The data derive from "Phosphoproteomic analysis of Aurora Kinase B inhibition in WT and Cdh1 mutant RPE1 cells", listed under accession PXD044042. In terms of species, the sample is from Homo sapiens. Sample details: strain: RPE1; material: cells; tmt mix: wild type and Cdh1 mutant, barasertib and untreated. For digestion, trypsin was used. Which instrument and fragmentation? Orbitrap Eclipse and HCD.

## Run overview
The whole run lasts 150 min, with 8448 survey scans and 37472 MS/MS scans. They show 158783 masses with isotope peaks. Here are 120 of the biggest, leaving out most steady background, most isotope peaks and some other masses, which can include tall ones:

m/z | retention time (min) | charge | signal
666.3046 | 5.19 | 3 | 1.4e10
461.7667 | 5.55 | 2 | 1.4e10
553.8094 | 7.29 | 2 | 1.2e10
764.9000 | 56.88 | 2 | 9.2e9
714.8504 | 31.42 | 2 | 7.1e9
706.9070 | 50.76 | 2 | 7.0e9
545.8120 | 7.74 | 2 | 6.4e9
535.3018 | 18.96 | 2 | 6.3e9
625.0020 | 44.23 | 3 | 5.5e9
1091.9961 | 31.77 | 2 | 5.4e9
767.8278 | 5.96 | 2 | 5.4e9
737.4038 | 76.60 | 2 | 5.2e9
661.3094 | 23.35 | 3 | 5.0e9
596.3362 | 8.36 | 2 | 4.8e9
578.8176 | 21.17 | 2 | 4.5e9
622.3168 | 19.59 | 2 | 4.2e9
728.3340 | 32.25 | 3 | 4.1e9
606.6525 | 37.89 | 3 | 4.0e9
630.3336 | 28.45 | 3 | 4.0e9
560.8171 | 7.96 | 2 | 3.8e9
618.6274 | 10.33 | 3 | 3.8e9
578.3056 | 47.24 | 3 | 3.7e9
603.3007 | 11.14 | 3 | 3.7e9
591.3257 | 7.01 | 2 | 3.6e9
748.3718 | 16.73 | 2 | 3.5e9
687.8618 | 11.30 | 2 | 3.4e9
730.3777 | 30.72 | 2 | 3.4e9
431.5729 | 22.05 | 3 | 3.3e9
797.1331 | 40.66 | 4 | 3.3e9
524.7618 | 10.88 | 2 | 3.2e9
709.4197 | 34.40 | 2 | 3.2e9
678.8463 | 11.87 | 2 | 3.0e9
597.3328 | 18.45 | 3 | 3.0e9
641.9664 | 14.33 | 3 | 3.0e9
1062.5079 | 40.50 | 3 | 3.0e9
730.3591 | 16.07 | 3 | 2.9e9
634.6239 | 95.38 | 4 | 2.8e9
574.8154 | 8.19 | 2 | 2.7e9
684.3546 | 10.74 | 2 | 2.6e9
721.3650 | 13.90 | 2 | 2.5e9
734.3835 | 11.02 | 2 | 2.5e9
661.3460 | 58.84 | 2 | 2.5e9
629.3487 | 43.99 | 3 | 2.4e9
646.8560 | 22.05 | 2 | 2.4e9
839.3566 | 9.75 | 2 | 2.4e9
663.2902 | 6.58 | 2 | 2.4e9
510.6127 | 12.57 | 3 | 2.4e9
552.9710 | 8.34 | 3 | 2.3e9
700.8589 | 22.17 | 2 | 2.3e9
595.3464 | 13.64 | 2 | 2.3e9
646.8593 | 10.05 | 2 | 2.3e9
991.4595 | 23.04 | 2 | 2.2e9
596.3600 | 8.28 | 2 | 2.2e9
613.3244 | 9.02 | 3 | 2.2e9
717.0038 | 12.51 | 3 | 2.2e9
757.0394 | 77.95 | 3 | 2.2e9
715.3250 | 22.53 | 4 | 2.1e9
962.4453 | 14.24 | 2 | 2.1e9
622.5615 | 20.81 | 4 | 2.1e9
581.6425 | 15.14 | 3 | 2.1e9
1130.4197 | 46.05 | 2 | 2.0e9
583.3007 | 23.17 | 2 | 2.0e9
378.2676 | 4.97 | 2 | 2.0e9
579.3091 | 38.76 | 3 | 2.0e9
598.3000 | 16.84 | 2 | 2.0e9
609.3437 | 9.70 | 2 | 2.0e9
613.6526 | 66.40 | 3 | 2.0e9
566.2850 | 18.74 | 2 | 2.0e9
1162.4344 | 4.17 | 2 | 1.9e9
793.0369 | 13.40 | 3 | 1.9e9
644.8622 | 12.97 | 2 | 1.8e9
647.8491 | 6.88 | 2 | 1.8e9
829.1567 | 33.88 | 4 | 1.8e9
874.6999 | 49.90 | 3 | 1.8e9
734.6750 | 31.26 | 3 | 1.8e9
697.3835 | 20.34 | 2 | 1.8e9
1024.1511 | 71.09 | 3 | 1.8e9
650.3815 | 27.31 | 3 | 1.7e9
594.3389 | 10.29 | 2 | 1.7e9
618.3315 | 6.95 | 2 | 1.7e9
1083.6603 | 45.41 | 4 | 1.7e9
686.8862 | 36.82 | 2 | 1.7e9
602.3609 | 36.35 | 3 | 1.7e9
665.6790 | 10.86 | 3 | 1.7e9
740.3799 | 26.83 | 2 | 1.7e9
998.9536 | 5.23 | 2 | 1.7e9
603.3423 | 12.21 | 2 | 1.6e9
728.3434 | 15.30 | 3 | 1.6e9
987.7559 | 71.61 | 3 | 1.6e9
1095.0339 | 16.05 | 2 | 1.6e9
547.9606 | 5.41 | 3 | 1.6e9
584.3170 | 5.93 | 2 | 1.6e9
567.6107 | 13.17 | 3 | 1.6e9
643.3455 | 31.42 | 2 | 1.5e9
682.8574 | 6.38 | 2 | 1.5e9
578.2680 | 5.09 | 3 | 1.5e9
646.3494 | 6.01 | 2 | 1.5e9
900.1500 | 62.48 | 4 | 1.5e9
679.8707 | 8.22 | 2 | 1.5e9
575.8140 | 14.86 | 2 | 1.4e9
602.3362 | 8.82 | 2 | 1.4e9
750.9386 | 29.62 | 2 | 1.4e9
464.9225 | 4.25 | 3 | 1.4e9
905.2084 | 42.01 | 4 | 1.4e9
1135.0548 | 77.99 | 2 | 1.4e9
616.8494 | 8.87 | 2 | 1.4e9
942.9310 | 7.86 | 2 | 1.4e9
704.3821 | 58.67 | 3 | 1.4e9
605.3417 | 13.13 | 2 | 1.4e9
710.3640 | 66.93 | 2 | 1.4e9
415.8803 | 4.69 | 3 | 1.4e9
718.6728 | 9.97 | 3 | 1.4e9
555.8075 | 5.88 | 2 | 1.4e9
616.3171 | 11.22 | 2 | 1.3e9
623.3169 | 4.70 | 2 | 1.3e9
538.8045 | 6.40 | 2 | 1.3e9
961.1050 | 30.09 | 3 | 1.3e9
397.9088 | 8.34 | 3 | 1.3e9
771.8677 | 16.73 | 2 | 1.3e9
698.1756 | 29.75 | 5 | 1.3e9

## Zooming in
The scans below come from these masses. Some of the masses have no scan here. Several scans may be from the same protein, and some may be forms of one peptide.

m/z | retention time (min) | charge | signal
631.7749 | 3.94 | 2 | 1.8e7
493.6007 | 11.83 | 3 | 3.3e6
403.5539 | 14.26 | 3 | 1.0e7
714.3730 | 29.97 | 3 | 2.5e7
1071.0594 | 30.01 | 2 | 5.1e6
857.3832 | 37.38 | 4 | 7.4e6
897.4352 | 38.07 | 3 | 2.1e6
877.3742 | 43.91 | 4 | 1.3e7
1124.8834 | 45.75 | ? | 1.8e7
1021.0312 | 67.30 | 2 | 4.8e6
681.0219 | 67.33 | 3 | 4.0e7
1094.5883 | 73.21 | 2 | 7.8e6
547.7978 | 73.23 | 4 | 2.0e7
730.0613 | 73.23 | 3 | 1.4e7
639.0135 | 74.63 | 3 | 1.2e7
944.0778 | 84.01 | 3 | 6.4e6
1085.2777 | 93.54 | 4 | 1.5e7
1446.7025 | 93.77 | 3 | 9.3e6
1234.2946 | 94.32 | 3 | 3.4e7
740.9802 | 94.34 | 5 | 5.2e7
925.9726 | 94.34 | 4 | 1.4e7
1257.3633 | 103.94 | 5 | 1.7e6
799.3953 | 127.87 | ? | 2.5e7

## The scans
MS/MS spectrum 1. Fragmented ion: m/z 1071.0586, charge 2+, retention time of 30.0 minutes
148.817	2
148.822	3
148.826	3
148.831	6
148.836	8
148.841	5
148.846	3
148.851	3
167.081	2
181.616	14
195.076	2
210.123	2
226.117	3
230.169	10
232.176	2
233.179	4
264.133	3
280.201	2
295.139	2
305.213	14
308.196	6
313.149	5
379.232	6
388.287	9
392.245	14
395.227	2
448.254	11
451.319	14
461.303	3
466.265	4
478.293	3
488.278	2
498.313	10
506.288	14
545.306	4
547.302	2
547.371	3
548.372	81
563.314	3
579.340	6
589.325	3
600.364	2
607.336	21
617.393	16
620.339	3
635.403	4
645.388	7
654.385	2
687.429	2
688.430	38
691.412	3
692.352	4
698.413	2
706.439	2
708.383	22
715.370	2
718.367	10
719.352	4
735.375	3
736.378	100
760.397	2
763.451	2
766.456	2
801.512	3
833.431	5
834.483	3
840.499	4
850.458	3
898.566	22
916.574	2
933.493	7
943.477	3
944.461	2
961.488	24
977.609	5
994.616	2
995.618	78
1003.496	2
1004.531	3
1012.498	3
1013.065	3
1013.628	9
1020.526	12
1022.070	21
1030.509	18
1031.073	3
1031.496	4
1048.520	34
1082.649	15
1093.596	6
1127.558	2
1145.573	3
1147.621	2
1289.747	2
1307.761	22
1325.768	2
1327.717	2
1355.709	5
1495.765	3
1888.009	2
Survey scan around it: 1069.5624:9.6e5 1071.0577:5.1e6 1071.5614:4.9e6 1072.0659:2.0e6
Best candidate: [TMTpro]-SNTEPQSPPIAS[Phospho]PK[TMTpro]
Confidence in the match: secure
Source protein: TATA element modulatory factor (TMF1, P82094)
Peak identities:
m/z 226.117: int. PQ
m/z 295.139: int. PQS-H2O
m/z 305.213: cleaved tag
m/z 308.196: int. PPI
m/z 313.149: int. PQS
m/z 379.232: int. PPIA
m/z 392.245: b1
m/z 395.227: int. SPPI
m/z 451.319: y1
m/z 478.293: a2
m/z 488.278: b2-H2O
m/z 498.313: y7-H3PO4++
m/z 506.288: b2
m/z 547.302: y7++
m/z 548.372: y2
m/z 579.340: a3
m/z 589.325: b3-H2O
m/z 607.336: b3
m/z 617.393: y3-H3PO4
m/z 620.339: int. PQSPPI
m/z 654.385: y10-H3PO4++
m/z 688.430: y4-H3PO4
m/z 708.383: a4
m/z 715.370: y3
m/z 718.367: b4-H2O
m/z 719.352: b4-NH3
m/z 736.378: b4
m/z 801.512: y5-H3PO4
m/z 833.431: b5
m/z 898.566: y6-H3PO4
m/z 933.493: a6
m/z 943.477: b6-H2O
m/z 944.461: b6-NH3
m/z 961.488: b6
m/z 995.618: y7-H3PO4
m/z 1020.526: a7
m/z 1022.070: precursor-H3PO4++
m/z 1030.509: b7-H2O
m/z 1031.496: b7-NH3
m/z 1048.520: b7
m/z 1082.649: y8-H3PO4
m/z 1093.596: y7
m/z 1127.558: b8-H2O
m/z 1145.573: b8
m/z 1307.761: y10-H3PO4
m/z 1327.717: a10
m/z 1355.709: b10
m/z 1495.765: b12-H3PO4

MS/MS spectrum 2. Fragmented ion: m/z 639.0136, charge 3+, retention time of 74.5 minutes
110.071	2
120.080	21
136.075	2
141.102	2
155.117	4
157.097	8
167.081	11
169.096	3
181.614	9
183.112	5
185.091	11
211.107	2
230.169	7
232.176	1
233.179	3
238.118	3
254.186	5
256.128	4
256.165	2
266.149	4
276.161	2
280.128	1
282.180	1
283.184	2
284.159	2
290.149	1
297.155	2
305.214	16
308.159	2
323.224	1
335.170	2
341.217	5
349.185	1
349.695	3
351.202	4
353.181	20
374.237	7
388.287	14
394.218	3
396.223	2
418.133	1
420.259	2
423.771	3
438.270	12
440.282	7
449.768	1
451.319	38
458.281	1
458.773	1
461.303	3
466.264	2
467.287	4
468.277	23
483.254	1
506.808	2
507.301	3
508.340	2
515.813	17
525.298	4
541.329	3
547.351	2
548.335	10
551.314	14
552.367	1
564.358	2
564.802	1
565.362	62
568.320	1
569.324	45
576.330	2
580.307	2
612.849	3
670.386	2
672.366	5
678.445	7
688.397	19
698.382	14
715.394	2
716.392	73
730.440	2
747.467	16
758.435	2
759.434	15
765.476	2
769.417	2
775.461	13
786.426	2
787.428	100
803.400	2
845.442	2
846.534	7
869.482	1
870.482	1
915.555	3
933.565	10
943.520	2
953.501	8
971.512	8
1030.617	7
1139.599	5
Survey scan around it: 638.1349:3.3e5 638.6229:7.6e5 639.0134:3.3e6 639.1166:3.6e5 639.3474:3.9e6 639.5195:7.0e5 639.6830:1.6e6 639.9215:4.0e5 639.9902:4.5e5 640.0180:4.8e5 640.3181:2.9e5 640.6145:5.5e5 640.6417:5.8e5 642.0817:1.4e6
Best candidate: [TMTpro]-YTFAPSVS[Phospho]LNK[TMTpro]
Confidence in the match: secure
Source protein: PDZ and LIM domain protein 7 (PDLIM7, Q9NR12)
Peak identities:
m/z 120.080: imm F
m/z 136.075: imm Y
m/z 141.102: int. AP-CO
m/z 157.097: int. PS-CO
m/z 167.081: int. PS-H2O
m/z 169.096: int. AP
m/z 185.091: int. PS
m/z 238.118: int. APS-H2O
m/z 256.128: int. APS
m/z 266.149: int. PSV-H2O
m/z 283.184: y2++
m/z 284.159: int. PSV
m/z 305.214: cleaved tag
m/z 374.237: y4-H3PO4++
m/z 423.771: y5-H3PO4++
m/z 440.282: a1
m/z 451.319: y1
m/z 467.287: y6-H3PO4++
m/z 468.277: b1
m/z 483.254: y10+++
m/z 515.813: y7-H3PO4++
m/z 541.329: a2
m/z 547.351: y2-H2O
m/z 548.335: y2-NH3
m/z 551.314: b2-H2O
m/z 564.802: y7++
m/z 565.362: y2
m/z 569.324: b2
m/z 678.445: y3
m/z 688.397: a3
m/z 698.382: b3-H2O
m/z 716.392: b3
m/z 747.467: y4-H3PO4
m/z 759.434: a4
m/z 769.417: b4-H2O
m/z 787.428: b4
m/z 845.442: y4
m/z 846.534: y5-H3PO4
m/z 933.565: y6-H3PO4
m/z 943.520: a6
m/z 953.501: b6-H2O
m/z 971.512: b6
m/z 1030.617: y7-H3PO4
m/z 1139.599: b8-H3PO4

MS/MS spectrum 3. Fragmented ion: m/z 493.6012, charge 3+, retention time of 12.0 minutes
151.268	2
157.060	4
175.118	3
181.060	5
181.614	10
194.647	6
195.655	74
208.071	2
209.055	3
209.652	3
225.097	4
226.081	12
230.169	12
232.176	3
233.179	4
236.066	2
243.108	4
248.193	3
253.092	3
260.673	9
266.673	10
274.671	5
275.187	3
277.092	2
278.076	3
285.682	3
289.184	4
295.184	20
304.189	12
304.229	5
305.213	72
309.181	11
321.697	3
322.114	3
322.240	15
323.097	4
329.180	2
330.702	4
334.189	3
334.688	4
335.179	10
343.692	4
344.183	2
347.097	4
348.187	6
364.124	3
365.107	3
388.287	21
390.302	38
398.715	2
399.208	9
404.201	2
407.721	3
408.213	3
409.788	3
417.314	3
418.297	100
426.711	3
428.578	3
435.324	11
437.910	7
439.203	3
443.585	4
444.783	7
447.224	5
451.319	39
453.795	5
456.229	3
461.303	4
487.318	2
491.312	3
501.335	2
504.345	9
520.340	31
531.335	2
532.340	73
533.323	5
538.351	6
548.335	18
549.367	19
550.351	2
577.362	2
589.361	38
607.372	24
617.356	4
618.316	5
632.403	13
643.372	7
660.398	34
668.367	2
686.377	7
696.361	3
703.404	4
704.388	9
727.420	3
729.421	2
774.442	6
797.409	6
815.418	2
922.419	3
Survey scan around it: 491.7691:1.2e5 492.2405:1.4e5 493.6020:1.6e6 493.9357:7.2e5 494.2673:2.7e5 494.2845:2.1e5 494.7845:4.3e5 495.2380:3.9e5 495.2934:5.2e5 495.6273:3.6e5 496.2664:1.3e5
Best candidate: [TMTpro]-INQNSS[Phospho]K[TMTpro]
Confidence in the match: probable
Alternative assignments: [TMTpro]-INQNS[Phospho]SK[TMTpro], outside chance
Positional isomers that this scan does not fully resolve.
Source protein: tRNA (guanine(6)-N(2))-methyltransferase THUMP3 (THUMPD3, Q9BV44)
Peak identities for the first candidate:
m/z 260.673: y2-H3PO4++
m/z 304.189: y3-H3PO4++
m/z 305.213: cleaved tag
m/z 390.302: a1
m/z 418.297: b1
m/z 451.319: y1
m/z 504.345: a2
m/z 520.340: y2-H3PO4
m/z 532.340: b2
m/z 607.372: y3-H3PO4
m/z 618.316: y2
m/z 632.403: a3
m/z 643.372: b3-NH3
m/z 660.398: b3
m/z 774.442: b4

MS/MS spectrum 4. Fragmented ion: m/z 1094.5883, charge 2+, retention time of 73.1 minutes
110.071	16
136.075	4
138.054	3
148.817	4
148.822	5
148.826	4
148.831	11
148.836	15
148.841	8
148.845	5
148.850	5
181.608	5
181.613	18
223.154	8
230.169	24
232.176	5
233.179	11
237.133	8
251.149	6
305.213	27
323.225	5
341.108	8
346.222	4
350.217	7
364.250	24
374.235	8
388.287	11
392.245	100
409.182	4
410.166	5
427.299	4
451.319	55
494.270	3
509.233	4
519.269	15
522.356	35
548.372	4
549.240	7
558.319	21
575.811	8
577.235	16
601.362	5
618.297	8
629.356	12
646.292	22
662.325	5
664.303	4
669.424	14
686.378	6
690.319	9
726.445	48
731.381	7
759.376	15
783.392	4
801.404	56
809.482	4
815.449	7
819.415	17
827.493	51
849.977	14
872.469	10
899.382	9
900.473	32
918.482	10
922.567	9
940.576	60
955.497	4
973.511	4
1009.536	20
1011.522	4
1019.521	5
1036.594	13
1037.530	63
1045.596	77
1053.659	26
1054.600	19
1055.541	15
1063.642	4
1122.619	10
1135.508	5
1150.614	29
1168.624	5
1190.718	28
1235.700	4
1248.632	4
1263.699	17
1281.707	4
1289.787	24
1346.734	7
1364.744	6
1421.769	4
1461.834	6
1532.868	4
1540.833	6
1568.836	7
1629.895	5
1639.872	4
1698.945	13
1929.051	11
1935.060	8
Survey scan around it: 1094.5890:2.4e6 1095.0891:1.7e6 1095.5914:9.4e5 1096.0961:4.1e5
Best candidate: [TMTpro]-SPS[Phospho]AGDVHILTGFAK[TMTpro]
Confidence in the match: secure
Source protein: Phosphatidylinositide phosphatase SAC2 (INPP5F, Q9Y2H2)
Peak identities:
m/z 110.071: imm H
m/z 223.154: int. HI-CO
m/z 237.133: int. VH
m/z 251.149: int. HI
m/z 305.213: cleaved tag
m/z 350.217: int. VHI
m/z 364.250: a1
m/z 392.245: b1
m/z 409.182: int. GDVH
m/z 451.319: y1
m/z 519.269: b8-H3PO4++
m/z 522.356: y2
m/z 558.319: b3-H3PO4
m/z 575.811: b9-H3PO4++
m/z 629.356: b4-H3PO4
m/z 669.424: y3
m/z 686.378: b5-H3PO4
m/z 726.445: y4
m/z 801.404: b6-H3PO4
m/z 809.482: y5-H2O
m/z 827.493: y5
m/z 849.977: y14-H3PO4++
m/z 899.382: b6
m/z 900.473: b7-H3PO4
m/z 922.567: y6-H2O
m/z 940.576: y6
m/z 1037.530: b8-H3PO4
m/z 1045.596: precursor-H3PO4++
m/z 1053.659: y7
m/z 1135.508: b8
m/z 1150.614: b9-H3PO4
m/z 1190.718: y8
m/z 1263.699: b10-H3PO4
m/z 1289.787: y9
m/z 1364.744: b11-H3PO4
m/z 1421.769: b12-H3PO4
m/z 1461.834: y11
m/z 1532.868: y12
m/z 1568.836: b13-H3PO4
m/z 1639.872: b14-H3PO4
m/z 1698.945: y14-H3PO4

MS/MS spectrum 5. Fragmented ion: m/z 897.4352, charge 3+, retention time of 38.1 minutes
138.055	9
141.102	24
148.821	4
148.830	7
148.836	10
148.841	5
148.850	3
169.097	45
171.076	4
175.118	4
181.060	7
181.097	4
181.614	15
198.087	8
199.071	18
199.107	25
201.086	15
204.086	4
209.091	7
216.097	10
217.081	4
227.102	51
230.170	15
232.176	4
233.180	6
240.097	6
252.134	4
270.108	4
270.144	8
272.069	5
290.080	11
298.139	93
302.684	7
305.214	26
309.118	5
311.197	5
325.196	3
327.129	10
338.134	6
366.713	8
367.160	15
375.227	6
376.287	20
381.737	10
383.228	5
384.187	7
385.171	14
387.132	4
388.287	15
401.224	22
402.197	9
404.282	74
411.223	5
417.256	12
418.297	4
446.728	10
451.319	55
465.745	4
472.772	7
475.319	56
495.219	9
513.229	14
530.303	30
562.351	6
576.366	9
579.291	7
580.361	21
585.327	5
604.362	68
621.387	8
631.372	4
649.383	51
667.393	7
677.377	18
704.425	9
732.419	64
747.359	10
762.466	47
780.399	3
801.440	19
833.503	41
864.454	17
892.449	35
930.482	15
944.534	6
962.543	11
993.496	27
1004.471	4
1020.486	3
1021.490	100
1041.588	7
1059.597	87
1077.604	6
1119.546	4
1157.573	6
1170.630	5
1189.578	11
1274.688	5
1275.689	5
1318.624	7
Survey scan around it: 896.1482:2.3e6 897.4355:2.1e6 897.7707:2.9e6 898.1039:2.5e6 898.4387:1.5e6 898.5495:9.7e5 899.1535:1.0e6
Best candidate: [TMTpro]-VAEQC[Carbamidomethyl]EPAESQPEALS[Phospho]EK[TMTpro]
Confidence in the match: secure
Source protein: TATA element modulatory factor (TMF1, P82094)
Peak identities:
m/z 141.102: int. PA-CO
m/z 169.097: int. PA
m/z 198.087: int. SQ-H2O
m/z 199.071: int. ES-H2O
m/z 199.107: int. EP-CO
m/z 201.086: int. AE
m/z 209.091: int. EP-H2O
m/z 216.097: int. SQ
m/z 217.081: int. ES
m/z 227.102: int. EP
m/z 272.069: int. C[Carbamidomethyl]E-H2O
m/z 290.080: int. C[Carbamidomethyl]E
m/z 298.139: int. EPA
m/z 305.214: cleaved tag
m/z 325.196: y3-H3PO4++
m/z 376.287: a1
m/z 381.737: y4-H3PO4++
m/z 385.171: int. PAES
m/z 387.132: int. C[Carbamidomethyl]EP
m/z 404.282: b1
m/z 411.223: int. PEAL
m/z 417.256: y5-H3PO4++
m/z 451.319: y1
m/z 475.319: b2
m/z 513.229: int. PAESQ
m/z 530.303: y7-H3PO4++
m/z 562.351: y2-H2O
m/z 576.366: a3
m/z 579.291: y7++
m/z 580.361: y2
m/z 604.362: b3
m/z 649.383: y3-H3PO4
m/z 704.425: a4
m/z 732.419: b4
m/z 747.359: y3
m/z 762.466: y4-H3PO4
m/z 833.503: y5-H3PO4
m/z 864.454: a5
m/z 892.449: b5
m/z 962.543: y6-H3PO4
m/z 993.496: a6
m/z 1004.471: b6-NH3
m/z 1021.490: b6
m/z 1059.597: y7-H3PO4
m/z 1157.573: y7
m/z 1189.578: b8
m/z 1274.688: y9-H3PO4
m/z 1275.689: y9-H3PO4 M+1
m/z 1318.624: b9

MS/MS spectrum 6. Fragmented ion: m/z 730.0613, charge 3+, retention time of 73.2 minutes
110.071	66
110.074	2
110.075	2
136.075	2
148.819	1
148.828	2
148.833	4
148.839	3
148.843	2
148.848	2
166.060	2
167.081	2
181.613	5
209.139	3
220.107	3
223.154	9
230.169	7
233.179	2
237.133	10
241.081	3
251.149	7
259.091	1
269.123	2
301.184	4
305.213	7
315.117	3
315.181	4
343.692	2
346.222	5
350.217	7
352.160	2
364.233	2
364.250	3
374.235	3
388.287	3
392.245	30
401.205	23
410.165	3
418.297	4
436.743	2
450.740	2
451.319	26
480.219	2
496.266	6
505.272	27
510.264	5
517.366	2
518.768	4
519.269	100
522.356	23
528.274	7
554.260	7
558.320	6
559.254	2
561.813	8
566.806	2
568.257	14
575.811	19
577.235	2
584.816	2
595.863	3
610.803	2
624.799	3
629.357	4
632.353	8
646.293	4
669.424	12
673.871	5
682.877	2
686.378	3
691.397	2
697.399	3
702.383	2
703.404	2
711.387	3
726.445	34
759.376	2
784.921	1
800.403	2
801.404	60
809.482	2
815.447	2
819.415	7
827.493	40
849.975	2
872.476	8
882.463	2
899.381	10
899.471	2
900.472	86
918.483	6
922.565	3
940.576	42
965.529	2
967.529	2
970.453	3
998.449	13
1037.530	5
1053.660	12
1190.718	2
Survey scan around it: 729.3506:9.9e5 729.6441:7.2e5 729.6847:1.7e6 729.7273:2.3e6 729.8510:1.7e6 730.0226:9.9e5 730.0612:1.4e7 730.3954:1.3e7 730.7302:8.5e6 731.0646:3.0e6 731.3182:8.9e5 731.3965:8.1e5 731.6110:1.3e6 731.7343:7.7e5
The same neutral mass as scan 4, in a different charge state and at about the same time. The peaks in common include that scan's y1, y2, y3, y4, y5, y6, y7 and y8.
Best candidate: [TMTpro]-SPS[Phospho]AGDVHILTGFAK[TMTpro]
Confidence in the match: probable
Alternative assignments: [TMTpro]-S[Phospho]PSAGDVHILTGFAK[TMTpro], outside chance
Positional isomers that this scan does not fully resolve.
Source protein: Phosphatidylinositide phosphatase SAC2 (INPP5F, Q9Y2H2)
Peak identities for the first candidate:
m/z 110.071: imm H
m/z 209.139: int. VH-CO
m/z 223.154: int. HI-CO
m/z 237.133: int. VH
m/z 251.149: int. HI
m/z 305.213: cleaved tag
m/z 350.217: int. VHI
m/z 352.160: int. DVH
m/z 364.233: int. HIL
m/z 364.250: a1
m/z 392.245: b1
m/z 451.319: y1
m/z 519.269: b8-H3PO4++
m/z 522.356: y2
m/z 558.320: b3-H3PO4
m/z 559.254: b8-H2O++
m/z 568.257: b8++
m/z 575.811: b9-H3PO4++
m/z 595.863: y8++
m/z 624.799: b9++
m/z 629.357: b4-H3PO4
m/z 632.353: b10-H3PO4++
m/z 669.424: y3
m/z 682.877: b11-H3PO4++
m/z 686.378: b5-H3PO4
m/z 697.399: precursor-H3PO4+++
m/z 711.387: b12-H3PO4++
m/z 726.445: y4
m/z 784.921: b13-H3PO4++
m/z 801.404: b6-H3PO4
m/z 809.482: y5-H2O
m/z 827.493: y5
m/z 849.975: y14-H3PO4++
m/z 899.381: b6
m/z 900.472: b7-H3PO4
m/z 922.565: y6-H2O
m/z 940.576: y6
m/z 970.453: a7
m/z 998.449: b7
m/z 1037.530: b8-H3PO4
m/z 1053.660: y7
m/z 1190.718: y8

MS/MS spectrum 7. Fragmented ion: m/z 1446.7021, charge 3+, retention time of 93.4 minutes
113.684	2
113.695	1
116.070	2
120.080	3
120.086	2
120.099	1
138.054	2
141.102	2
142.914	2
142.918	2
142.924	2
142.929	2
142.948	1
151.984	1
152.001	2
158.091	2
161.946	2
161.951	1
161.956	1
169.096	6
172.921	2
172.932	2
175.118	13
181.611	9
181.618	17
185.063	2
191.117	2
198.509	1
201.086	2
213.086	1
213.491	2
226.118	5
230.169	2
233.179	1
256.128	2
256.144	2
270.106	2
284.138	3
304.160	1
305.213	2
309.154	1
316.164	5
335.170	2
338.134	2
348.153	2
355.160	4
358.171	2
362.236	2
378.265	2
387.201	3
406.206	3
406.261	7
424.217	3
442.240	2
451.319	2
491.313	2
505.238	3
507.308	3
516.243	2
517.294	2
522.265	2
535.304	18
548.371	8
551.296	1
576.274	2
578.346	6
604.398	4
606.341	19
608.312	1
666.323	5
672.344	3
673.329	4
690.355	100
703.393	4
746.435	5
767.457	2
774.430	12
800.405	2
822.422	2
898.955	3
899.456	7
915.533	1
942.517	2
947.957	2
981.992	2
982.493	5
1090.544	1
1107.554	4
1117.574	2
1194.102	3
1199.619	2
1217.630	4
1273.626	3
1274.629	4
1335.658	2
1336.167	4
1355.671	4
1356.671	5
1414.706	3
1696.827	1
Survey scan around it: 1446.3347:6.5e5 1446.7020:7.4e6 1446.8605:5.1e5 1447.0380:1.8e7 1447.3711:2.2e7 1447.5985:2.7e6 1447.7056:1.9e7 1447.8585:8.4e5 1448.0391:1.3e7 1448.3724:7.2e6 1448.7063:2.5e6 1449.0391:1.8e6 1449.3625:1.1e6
Best candidate: [TMTpro]-TEAPAPASSTPQEPWPGPTAPS[Phospho]PTSRPPWAVDPAFAER
Confidence in the match: favoured
Source protein: PDZ and LIM domain protein 7 (PDLIM7, Q9NR12), if the peptide is right
Peak identities:
m/z 120.080: imm F
m/z 141.102: int. AP-CO
m/z 158.091: y1-NH3
m/z 169.096: int. AP
m/z 175.118: y1
m/z 201.086: int. EA
m/z 213.086: int. DP
m/z 226.118: int. PQ
m/z 256.128: int. PAS
m/z 256.144: int. PW-CO
m/z 284.138: int. PW
m/z 304.160: y2
m/z 305.213: cleaved tag
m/z 316.164: int. PAF
m/z 348.153: int. FAE
m/z 355.160: int. PQE
m/z 358.171: y3-NH3
m/z 378.265: a1
m/z 387.201: int. PAFA
m/z 406.261: b1
m/z 424.217: int. PAPAS
m/z 442.240: int. PTSR
m/z 505.238: y4-NH3
m/z 507.308: a2
m/z 516.243: int. PAFAE
m/z 517.294: b2-H2O
m/z 522.265: y4
m/z 535.304: b2
m/z 551.296: int. PPWAV
m/z 576.274: y5-NH3
m/z 578.346: a3
m/z 606.341: b3
m/z 666.323: int. PPWAVD
m/z 672.344: y6-H2O
m/z 673.329: y6-NH3
m/z 690.355: y6
m/z 703.393: b4
m/z 746.435: a5
m/z 774.430: b5
m/z 898.955: y16++
m/z 899.456: y16++ M+1
m/z 942.517: b7
m/z 981.992: y18-H3PO4++
m/z 982.493: y18-H3PO4++ M+1
m/z 1199.619: b10-H2O
m/z 1217.630: b10
m/z 1355.671: y12
m/z 1356.671: y12 M+1

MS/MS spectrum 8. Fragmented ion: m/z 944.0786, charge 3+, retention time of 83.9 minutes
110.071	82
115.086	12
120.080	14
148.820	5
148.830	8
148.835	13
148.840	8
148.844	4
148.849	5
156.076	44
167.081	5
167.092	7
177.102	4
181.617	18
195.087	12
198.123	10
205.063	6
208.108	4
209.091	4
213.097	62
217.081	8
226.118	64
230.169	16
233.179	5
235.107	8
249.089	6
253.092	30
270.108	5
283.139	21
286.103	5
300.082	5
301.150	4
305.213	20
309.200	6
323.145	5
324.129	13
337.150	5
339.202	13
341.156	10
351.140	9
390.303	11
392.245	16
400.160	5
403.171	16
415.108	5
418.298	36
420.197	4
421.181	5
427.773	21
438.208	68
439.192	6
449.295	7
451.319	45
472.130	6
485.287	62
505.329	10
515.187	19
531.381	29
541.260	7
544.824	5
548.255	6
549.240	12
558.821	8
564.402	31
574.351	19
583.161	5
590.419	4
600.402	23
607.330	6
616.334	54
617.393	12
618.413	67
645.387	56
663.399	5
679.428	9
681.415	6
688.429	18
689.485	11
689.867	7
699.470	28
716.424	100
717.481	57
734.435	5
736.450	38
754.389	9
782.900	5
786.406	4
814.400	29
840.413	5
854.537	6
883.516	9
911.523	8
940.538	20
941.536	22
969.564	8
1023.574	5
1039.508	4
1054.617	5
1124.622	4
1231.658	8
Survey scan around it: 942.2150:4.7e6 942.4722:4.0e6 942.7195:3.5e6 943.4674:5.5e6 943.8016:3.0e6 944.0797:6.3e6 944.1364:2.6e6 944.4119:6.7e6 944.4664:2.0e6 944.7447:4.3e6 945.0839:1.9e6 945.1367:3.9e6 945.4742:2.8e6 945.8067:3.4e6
Best candidate: [TMTpro]-LLSVHDFDFEGDSDDS[Phospho]TQPQGH
Confidence in the match: uncertain
Alternative assignments: [TMTpro]-LLSVHDFDFEGDSDDST[Phospho]QPQGH, outside chance; [TMTpro]-LLSVHDFDFEGDS[Phospho]DDSTQPQGH, outside chance
Positional isomers that this scan does not fully resolve.
Source protein: Melanophilin (MLPH, Q9BV36)
Peak identities for the first candidate:
m/z 110.071: imm H
m/z 120.080: imm F
m/z 156.076: y1
m/z 195.087: y2-H2O
m/z 198.123: int. QP-CO
m/z 213.097: y2
m/z 226.118: int. QP
m/z 253.092: int. HD
m/z 283.139: int. PQG
m/z 305.213: cleaved tag
m/z 323.145: y3-H2O
m/z 324.129: y3-NH3
m/z 341.156: y3
m/z 390.303: a1
m/z 400.160: int. HDF
m/z 418.298: b1
m/z 420.197: y4-H2O
m/z 421.181: y4-NH3
m/z 427.773: b5++
m/z 438.208: y4
m/z 439.192: int. SVHD
m/z 485.287: b6++
m/z 515.187: int. HDFD
m/z 531.381: b2
m/z 549.240: y5-NH3
m/z 558.821: b7++
m/z 590.419: a3
m/z 600.402: b3-H2O
m/z 607.330: b8-H2O++
m/z 616.334: b8++
m/z 618.413: b3
m/z 689.485: a4
m/z 689.867: b9++
m/z 699.470: b4-H2O
m/z 717.481: b4
m/z 754.389: b10++
m/z 782.900: b11++
m/z 840.413: b12++
m/z 854.537: b5
m/z 969.564: b6
m/z 1231.658: b8

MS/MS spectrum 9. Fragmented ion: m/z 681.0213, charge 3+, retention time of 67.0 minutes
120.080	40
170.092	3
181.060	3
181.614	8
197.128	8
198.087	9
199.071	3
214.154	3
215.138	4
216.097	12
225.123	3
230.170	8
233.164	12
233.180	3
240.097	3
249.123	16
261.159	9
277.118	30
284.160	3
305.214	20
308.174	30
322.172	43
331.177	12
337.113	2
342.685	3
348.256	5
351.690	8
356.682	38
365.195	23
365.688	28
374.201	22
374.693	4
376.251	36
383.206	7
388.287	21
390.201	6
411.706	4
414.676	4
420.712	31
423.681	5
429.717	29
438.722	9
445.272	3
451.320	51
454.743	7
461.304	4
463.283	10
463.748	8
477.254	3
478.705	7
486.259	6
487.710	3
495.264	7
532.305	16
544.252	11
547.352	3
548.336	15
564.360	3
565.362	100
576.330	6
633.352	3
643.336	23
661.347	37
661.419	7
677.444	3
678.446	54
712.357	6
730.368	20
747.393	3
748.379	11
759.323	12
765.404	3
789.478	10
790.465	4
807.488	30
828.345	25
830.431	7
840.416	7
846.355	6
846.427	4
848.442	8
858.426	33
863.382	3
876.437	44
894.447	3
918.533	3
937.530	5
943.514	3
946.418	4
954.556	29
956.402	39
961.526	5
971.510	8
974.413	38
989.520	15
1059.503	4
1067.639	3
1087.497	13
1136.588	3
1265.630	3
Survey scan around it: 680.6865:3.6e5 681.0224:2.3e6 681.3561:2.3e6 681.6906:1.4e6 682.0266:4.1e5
Best candidate: [TMTpro]-ASS[Phospho]ESQIFELNK[TMTpro]
Confidence in the match: secure
Source protein: Melanophilin (MLPH, Q9BV36)
Peak identities:
m/z 120.080: imm F
m/z 198.087: int. SQ-H2O
m/z 216.097: int. SQ
m/z 233.164: int. IF-CO
m/z 249.123: int. FE-CO
m/z 261.159: int. IF
m/z 277.118: int. FE
m/z 305.214: cleaved tag
m/z 348.256: a1
m/z 376.251: b1
m/z 390.201: int. IFE
m/z 445.272: b2-H2O
m/z 451.320: y1
m/z 463.283: b2
m/z 532.305: b3-H3PO4
m/z 547.352: y2-H2O
m/z 548.336: y2-NH3
m/z 565.362: y2
m/z 633.352: y8-NH3++
m/z 661.347: b4-H3PO4
m/z 661.419: y3-NH3
m/z 678.446: y3
m/z 748.379: b5-H3PO4
m/z 759.323: b4
m/z 789.478: y4-H2O
m/z 790.465: y4-NH3
m/z 807.488: y4
m/z 828.345: b5-H2O
m/z 846.355: b5
m/z 876.437: b6-H3PO4
m/z 937.530: y5-NH3
m/z 946.418: a6
m/z 954.556: y5
m/z 956.402: b6-H2O
m/z 974.413: b6
m/z 989.520: b7-H3PO4
m/z 1059.503: a7
m/z 1067.639: y6
m/z 1087.497: b7
m/z 1136.588: b8-H3PO4
m/z 1265.630: b9-H3PO4

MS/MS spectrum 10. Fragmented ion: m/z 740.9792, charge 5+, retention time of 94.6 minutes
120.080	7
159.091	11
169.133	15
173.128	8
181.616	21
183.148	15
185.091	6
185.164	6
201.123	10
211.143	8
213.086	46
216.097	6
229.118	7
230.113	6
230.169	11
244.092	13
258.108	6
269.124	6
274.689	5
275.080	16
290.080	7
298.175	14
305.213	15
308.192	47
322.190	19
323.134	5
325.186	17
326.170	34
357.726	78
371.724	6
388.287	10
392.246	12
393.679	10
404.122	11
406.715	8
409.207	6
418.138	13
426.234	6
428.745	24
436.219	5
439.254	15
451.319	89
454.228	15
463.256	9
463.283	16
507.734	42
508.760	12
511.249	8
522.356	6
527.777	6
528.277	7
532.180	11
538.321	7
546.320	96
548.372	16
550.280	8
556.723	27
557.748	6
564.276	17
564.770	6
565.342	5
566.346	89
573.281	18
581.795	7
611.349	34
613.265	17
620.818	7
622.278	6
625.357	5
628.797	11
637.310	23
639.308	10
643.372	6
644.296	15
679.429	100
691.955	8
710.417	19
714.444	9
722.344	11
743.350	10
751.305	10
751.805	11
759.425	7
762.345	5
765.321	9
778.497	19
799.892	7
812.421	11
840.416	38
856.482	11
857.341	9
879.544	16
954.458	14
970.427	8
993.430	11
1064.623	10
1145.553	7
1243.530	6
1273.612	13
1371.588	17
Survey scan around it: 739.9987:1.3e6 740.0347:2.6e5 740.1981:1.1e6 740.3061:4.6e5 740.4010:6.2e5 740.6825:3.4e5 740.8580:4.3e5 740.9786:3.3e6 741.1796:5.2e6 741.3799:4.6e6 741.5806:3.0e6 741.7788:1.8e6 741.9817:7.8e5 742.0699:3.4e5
Best candidate: [TMTpro]-SAT[Phospho]PVNC[Carbamidomethyl]EQPDILVSSTPINEGQTVLDK[TMTpro]
Confidence in the match: secure
Source protein: TATA element modulatory factor (TMF1, P82094)
Peak identities:
m/z 305.213: cleaved tag
m/z 325.186: int. PIN
m/z 326.170: int. PDI
m/z 392.246: b1
m/z 404.122: int. NC[Carbamidomethyl]E
m/z 418.138: int. C[Carbamidomethyl]EQ
m/z 426.234: int. TPIN
m/z 439.254: int. PDIL
m/z 451.319: y1
m/z 454.228: int. QPDI
m/z 463.283: b2
m/z 511.249: int. PINEG
m/z 532.180: int. NC[Carbamidomethyl]EQ
m/z 538.321: int. PDILV
m/z 546.320: b3-H3PO4
m/z 566.346: y2
m/z 625.357: int. PDILVS
m/z 639.308: int. PINEGQ
m/z 643.372: b4-H3PO4
m/z 644.296: b3
m/z 679.429: y3
m/z 759.425: y11++
m/z 778.497: y4
m/z 812.421: a5
m/z 840.416: b5
m/z 856.482: b6-H3PO4
m/z 879.544: y5
m/z 954.458: b6
m/z 1064.623: y7
m/z 1145.553: b8-H3PO4
m/z 1243.530: b8
m/z 1273.612: b9-H3PO4
m/z 1371.588: b9

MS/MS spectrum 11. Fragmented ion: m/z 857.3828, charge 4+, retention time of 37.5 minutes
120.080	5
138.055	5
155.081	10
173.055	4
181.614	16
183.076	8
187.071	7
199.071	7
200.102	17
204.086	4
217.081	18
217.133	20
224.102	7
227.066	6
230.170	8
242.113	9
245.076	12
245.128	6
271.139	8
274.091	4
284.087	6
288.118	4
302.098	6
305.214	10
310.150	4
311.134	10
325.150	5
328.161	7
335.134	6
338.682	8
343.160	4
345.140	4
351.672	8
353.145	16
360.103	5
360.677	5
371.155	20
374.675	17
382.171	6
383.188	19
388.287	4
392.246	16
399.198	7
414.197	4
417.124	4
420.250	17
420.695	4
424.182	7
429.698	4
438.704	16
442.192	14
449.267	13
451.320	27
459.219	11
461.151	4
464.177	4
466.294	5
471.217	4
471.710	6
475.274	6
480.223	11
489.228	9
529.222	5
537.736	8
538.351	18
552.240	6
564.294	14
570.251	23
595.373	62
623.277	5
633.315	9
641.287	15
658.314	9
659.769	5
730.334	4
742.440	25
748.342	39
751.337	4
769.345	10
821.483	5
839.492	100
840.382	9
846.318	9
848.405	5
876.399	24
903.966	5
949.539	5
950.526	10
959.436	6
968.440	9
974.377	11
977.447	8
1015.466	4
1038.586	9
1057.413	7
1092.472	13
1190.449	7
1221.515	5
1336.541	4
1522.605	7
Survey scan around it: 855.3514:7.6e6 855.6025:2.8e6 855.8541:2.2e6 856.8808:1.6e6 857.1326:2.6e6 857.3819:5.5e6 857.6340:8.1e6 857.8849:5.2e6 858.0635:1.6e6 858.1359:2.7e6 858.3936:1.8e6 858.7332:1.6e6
Best candidate: [TMTpro]-SGDS[Phospho]DQTDEDGEPGSEAQAQAQPFGSK[TMTpro]
Confidence in the match: secure
Source protein: Melanophilin (MLPH, Q9BV36)
Peak identities:
m/z 120.080: imm F
m/z 155.081: int. PG
m/z 173.055: int. GD
m/z 187.071: int. GE
m/z 199.071: int. TD-H2O
m/z 200.102: int. AQ
m/z 217.081: int. TD
m/z 217.133: int. PF-CO
m/z 224.102: int. PGS-H2O
m/z 227.066: int. DE-H2O
m/z 242.113: int. PGS
m/z 245.076: int. DE
m/z 245.128: int. PF
m/z 271.139: int. AQA
m/z 284.087: int. EDG-H2O
m/z 288.118: int. SEA
m/z 302.098: int. EDG
m/z 305.214: cleaved tag
m/z 328.161: int. QAQ
m/z 345.140: int. DQT
m/z 360.103: int. DED
m/z 371.155: int. EPGS
m/z 392.246: b1
m/z 399.198: int. AQAQ
m/z 417.124: int. DEDG
m/z 420.250: y5++
m/z 442.192: int. PGSEA
m/z 449.267: b2
m/z 451.320: y1
m/z 461.151: int. TDED
m/z 475.274: y6-H2O++
m/z 538.351: y2
m/z 564.294: b3
m/z 570.251: int. PGSEAQ
m/z 595.373: y3
m/z 633.315: b4-H3PO4
m/z 742.440: y4
m/z 748.342: b5-H3PO4
m/z 821.483: y5-H2O
m/z 839.492: y5
m/z 846.318: b5
m/z 876.399: b6-H3PO4
m/z 903.966: y15++
m/z 949.539: y6-H2O
m/z 950.526: y6-NH3
m/z 974.377: b6
m/z 977.447: b7-H3PO4
m/z 1038.586: y7
m/z 1057.413: b7-H2O
m/z 1092.472: b8-H3PO4
m/z 1190.449: b8
m/z 1221.515: b9-H3PO4
m/z 1336.541: b10-H3PO4
m/z 1522.605: b12-H3PO4

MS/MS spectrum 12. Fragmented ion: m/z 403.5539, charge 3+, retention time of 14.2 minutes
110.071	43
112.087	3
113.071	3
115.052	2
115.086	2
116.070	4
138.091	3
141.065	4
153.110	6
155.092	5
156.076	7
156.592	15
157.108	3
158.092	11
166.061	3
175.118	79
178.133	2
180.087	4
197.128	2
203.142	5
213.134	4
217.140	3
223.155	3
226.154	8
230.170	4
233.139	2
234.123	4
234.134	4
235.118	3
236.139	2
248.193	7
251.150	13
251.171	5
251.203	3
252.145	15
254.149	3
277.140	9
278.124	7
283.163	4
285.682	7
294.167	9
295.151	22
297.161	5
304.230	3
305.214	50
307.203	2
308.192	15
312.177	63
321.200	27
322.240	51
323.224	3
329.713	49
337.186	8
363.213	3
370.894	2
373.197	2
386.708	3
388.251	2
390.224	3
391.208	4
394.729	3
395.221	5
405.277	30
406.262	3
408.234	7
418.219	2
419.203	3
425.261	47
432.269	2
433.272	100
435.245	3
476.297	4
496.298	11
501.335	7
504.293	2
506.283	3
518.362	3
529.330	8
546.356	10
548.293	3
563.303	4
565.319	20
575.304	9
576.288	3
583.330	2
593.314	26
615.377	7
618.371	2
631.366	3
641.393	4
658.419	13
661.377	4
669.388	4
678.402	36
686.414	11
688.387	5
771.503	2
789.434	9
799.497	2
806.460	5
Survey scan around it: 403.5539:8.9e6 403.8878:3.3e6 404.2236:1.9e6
Best candidate: [TMTpro]-QLS[Phospho]ALHR
Confidence in the match: secure
Source protein: Large ribosomal subunit protein eL15 (RPL15, P61313)
Peak identities:
m/z 110.071: imm H
m/z 112.087: imm R-NH3
m/z 156.592: y2++
m/z 157.108: y1-H2O
m/z 158.092: y1-NH3
m/z 175.118: y1
m/z 213.134: y3++
m/z 223.155: int. LH-CO
m/z 251.150: int. LH
m/z 283.163: y5-H3PO4++
m/z 294.167: y2-H2O
m/z 295.151: y2-NH3
m/z 305.214: cleaved tag
m/z 312.177: y2
m/z 370.894: precursor-H3PO4+++
m/z 405.277: a1
m/z 408.234: y3-NH3
m/z 425.261: y3
m/z 433.272: b1
m/z 496.298: y4
m/z 518.362: a2
m/z 529.330: b2-NH3
m/z 546.356: b2
m/z 565.319: y5-H3PO4
m/z 615.377: b3-H3PO4
m/z 678.402: y6-H3PO4
m/z 686.414: b4-H3PO4
m/z 799.497: b5-H3PO4

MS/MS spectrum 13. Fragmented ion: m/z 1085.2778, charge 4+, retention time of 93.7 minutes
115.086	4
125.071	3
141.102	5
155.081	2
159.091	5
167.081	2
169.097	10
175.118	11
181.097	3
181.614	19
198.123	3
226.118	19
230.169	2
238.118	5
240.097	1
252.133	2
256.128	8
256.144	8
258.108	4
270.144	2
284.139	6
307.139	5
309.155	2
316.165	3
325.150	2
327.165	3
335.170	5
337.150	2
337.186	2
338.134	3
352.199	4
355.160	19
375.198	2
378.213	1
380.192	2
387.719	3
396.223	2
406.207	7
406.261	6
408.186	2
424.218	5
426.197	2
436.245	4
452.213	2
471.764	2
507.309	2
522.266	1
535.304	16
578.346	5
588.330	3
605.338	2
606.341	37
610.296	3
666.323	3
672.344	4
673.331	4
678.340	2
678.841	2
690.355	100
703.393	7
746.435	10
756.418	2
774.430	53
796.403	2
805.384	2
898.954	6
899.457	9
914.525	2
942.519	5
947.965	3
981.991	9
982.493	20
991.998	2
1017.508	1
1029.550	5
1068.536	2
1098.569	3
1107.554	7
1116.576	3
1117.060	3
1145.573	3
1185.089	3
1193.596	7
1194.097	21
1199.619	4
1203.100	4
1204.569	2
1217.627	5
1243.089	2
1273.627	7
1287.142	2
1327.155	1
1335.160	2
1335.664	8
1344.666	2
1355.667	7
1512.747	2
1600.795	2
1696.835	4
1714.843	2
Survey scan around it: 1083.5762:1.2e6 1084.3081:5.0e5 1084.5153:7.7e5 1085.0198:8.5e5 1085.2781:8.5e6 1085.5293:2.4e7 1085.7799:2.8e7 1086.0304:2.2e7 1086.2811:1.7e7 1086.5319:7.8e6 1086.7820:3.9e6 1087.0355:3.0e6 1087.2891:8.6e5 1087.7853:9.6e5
Best candidate: [TMTpro]-TEAPAPASSTPQEPWPGPTAPS[Phospho]PTSRPPWAVDPAFAER
Confidence in the match: probable
Source protein: PDZ and LIM domain protein 7 (PDLIM7, Q9NR12)
Peak identities:
m/z 141.102: int. AP-CO
m/z 155.081: int. PG
m/z 159.091: imm W
m/z 169.097: int. AP
m/z 175.118: y1
m/z 198.123: int. PQ-CO
m/z 226.118: int. PQ
m/z 238.118: int. PAS-H2O
m/z 240.097: int. QE-H2O
m/z 252.133: int. PGP
m/z 256.128: int. PAS
m/z 256.144: int. PW-CO
m/z 258.108: int. QE
m/z 270.144: int. PTA
m/z 284.139: int. PW
m/z 309.155: int. TPQ-H2O
m/z 316.165: int. PAF
m/z 327.165: int. TPQ
m/z 337.150: int. PQE-H2O
m/z 337.186: int. APAP
m/z 355.160: int. PQE
m/z 375.198: y3
m/z 406.261: b1
m/z 424.218: int. PAPAS
m/z 452.213: int. PQEP
m/z 507.309: a2
m/z 522.266: y4
m/z 535.304: b2
m/z 578.346: a3
m/z 588.330: b3-H2O
m/z 606.341: b3
m/z 666.323: int. PPWAVD
m/z 672.344: y6-H2O
m/z 673.331: y6-NH3
m/z 678.340: y12++
m/z 678.841: y12++ M+1
m/z 690.355: y6
m/z 703.393: b4
m/z 746.435: a5
m/z 756.418: b5-H2O
m/z 774.430: b5
m/z 805.384: y7
m/z 898.954: y16++
m/z 899.457: y16++ M+1
m/z 914.525: a7
m/z 942.519: b7
m/z 981.991: y18-H3PO4++
m/z 982.493: y18-H3PO4++ M+1
m/z 1017.508: y19-H3PO4++
m/z 1029.550: b8
m/z 1098.569: b9-H2O
m/z 1116.576: b9
m/z 1193.596: y23-H3PO4++
m/z 1199.619: b10-H2O
m/z 1217.627: b10
m/z 1335.160: y25-H3PO4++
m/z 1355.667: y12

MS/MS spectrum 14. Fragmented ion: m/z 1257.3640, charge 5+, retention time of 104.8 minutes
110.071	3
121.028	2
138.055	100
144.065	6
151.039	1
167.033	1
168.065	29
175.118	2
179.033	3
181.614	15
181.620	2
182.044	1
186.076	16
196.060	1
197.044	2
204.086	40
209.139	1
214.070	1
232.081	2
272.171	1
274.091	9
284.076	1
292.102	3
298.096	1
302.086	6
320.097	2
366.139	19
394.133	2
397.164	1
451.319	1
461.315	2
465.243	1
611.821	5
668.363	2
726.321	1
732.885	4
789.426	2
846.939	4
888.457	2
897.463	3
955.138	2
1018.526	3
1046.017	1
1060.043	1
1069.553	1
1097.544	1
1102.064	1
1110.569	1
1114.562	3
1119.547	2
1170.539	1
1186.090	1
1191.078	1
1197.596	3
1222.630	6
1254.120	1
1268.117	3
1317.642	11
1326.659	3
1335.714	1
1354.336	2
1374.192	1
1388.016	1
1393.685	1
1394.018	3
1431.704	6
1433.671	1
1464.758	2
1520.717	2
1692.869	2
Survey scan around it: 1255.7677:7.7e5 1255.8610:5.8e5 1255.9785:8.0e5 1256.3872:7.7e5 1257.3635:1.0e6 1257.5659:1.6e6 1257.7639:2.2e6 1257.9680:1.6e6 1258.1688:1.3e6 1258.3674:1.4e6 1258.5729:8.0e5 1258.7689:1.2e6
Best candidate: unknown

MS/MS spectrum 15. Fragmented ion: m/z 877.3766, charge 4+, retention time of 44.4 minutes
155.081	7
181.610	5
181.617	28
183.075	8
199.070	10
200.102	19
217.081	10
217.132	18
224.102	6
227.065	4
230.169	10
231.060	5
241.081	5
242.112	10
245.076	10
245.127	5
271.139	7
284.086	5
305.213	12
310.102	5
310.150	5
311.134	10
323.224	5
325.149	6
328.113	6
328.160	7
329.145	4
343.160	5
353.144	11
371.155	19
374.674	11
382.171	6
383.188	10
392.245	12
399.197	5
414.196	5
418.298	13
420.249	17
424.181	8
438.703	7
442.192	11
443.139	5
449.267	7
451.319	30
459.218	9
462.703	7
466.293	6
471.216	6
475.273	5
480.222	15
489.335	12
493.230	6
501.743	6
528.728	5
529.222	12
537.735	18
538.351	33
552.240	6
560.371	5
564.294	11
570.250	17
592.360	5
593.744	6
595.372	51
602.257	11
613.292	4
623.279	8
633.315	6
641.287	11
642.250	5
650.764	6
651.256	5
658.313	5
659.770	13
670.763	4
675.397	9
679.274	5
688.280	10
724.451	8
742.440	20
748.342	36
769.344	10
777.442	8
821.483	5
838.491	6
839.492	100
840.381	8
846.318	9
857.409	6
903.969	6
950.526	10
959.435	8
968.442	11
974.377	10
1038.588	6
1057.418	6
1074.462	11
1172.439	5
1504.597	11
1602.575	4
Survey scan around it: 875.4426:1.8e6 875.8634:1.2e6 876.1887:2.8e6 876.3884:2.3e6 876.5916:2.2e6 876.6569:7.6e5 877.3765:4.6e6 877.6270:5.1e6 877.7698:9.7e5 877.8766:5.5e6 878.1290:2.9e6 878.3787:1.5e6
Against scan 11, the neutral mass is about 79.98 Da heavier. Shared peaks include that scan's y1, y2, y3, y4, y5, y5++, y7 and y15++.
Best candidate: [TMTpro]-SGDS[Phospho]DQT[Phospho]DEDGEPGSEAQAQAQPFGSK[TMTpro]
Confidence in the match: secure
Source protein: Melanophilin (MLPH, Q9BV36)
Peak identities:
m/z 224.102: int. PGS-H2O
m/z 242.112: int. PGS
m/z 271.139: int. AQA
m/z 305.213: cleaved tag
m/z 311.134: int. EAQ-H2O
m/z 328.160: int. QAQ
m/z 329.145: int. EAQ
m/z 371.155: int. EPGS
m/z 392.245: b1
m/z 399.197: int. AQAQ
m/z 420.249: y5++
m/z 442.192: int. PGSEA
m/z 449.267: b2
m/z 451.319: y1
m/z 475.273: y6-H2O++
m/z 538.351: y2
m/z 564.294: b3
m/z 570.250: int. PGSEAQ
m/z 595.372: y3
m/z 633.315: b4-H3PO4
m/z 742.440: y4
m/z 748.342: b5-H3PO4
m/z 821.483: y5-H2O
m/z 839.492: y5
m/z 846.318: b5
m/z 903.969: y15++
m/z 950.526: y6-NH3
m/z 974.377: b6
m/z 1038.588: y7
m/z 1057.418: b7-H3PO4
m/z 1172.439: b8-H3PO4
m/z 1602.575: b12-H3PO4

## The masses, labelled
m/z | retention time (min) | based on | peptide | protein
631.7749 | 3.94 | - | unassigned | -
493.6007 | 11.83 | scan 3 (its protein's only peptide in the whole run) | [TMTpro]-INQNSS[Phospho]K[TMTpro] (site uncertain) | THUMPD3 (rests on one peptide)
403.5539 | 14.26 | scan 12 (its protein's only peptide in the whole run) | [TMTpro]-QLS[Phospho]ALHR | RPL15 (rests on one peptide)
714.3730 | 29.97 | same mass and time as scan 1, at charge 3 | [TMTpro]-SNTEPQSPPIAS[Phospho]PK[TMTpro] | TMF1
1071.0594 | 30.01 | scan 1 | [TMTpro]-SNTEPQSPPIAS[Phospho]PK[TMTpro] | TMF1
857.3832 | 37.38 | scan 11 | [TMTpro]-SGDS[Phospho]DQTDEDGEPGSEAQAQAQPFGSK[TMTpro] | MLPH
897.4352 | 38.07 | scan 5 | [TMTpro]-VAEQC[Carbamidomethyl]EPAESQPEALS[Phospho]EK[TMTpro] | TMF1
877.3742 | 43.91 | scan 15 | [TMTpro]-SGDS[Phospho]DQT[Phospho]DEDGEPGSEAQAQAQPFGSK[TMTpro] | MLPH
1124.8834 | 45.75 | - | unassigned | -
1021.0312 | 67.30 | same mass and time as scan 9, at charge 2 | [TMTpro]-ASS[Phospho]ESQIFELNK[TMTpro] | MLPH
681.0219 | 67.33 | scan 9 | [TMTpro]-ASS[Phospho]ESQIFELNK[TMTpro] | MLPH
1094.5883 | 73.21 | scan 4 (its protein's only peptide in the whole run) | [TMTpro]-SPS[Phospho]AGDVHILTGFAK[TMTpro] | INPP5F (rests on one peptide)
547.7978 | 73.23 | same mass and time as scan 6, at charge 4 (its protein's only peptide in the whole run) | [TMTpro]-SPS[Phospho]AGDVHILTGFAK[TMTpro] (site uncertain) | INPP5F (rests on one peptide)
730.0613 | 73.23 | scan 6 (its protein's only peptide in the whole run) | [TMTpro]-SPS[Phospho]AGDVHILTGFAK[TMTpro] (site uncertain) | INPP5F (rests on one peptide)
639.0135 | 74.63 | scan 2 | [TMTpro]-YTFAPSVS[Phospho]LNK[TMTpro] | PDLIM7
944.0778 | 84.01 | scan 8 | [TMTpro]-LLSVHDFDFEGDSDDS[Phospho]TQPQGH (site uncertain) | MLPH
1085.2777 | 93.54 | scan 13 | [TMTpro]-TEAPAPASSTPQEPWPGPTAPS[Phospho]PTSRPPWAVDPAFAER | PDLIM7
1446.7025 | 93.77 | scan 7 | [TMTpro]-TEAPAPASSTPQEPWPGPTAPS[Phospho]PTSRPPWAVDPAFAER (uncertain) | PDLIM7, if the peptide is right
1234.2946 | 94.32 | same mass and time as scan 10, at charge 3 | [TMTpro]-SAT[Phospho]PVNC[Carbamidomethyl]EQPDILVSSTPINEGQTVLDK[TMTpro] | TMF1
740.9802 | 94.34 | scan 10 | [TMTpro]-SAT[Phospho]PVNC[Carbamidomethyl]EQPDILVSSTPINEGQTVLDK[TMTpro] | TMF1
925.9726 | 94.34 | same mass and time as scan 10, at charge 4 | [TMTpro]-SAT[Phospho]PVNC[Carbamidomethyl]EQPDILVSSTPINEGQTVLDK[TMTpro] | TMF1
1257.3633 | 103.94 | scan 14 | unassigned | -
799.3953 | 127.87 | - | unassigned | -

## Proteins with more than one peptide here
- Scans 1, 5 and 10: 3 peptides of TATA element modulatory factor (TMF1, P82094). These scans cover residues 66-79 and 399-444 of its 1093 residues.
- Scans 2 and 13: 2 peptides of PDZ and LIM domain protein 7 (PDLIM7, Q9NR12). These scans cover residues 104-114 and 196-233 of its 457 residues. Scan 7 may belong here too.
- Scans 8, 9, 11 and 15: 3 peptides of Melanophilin (MLPH, Q9BV36). These scans cover residues 159-185, 189-210 and 335-346 of its 600 residues.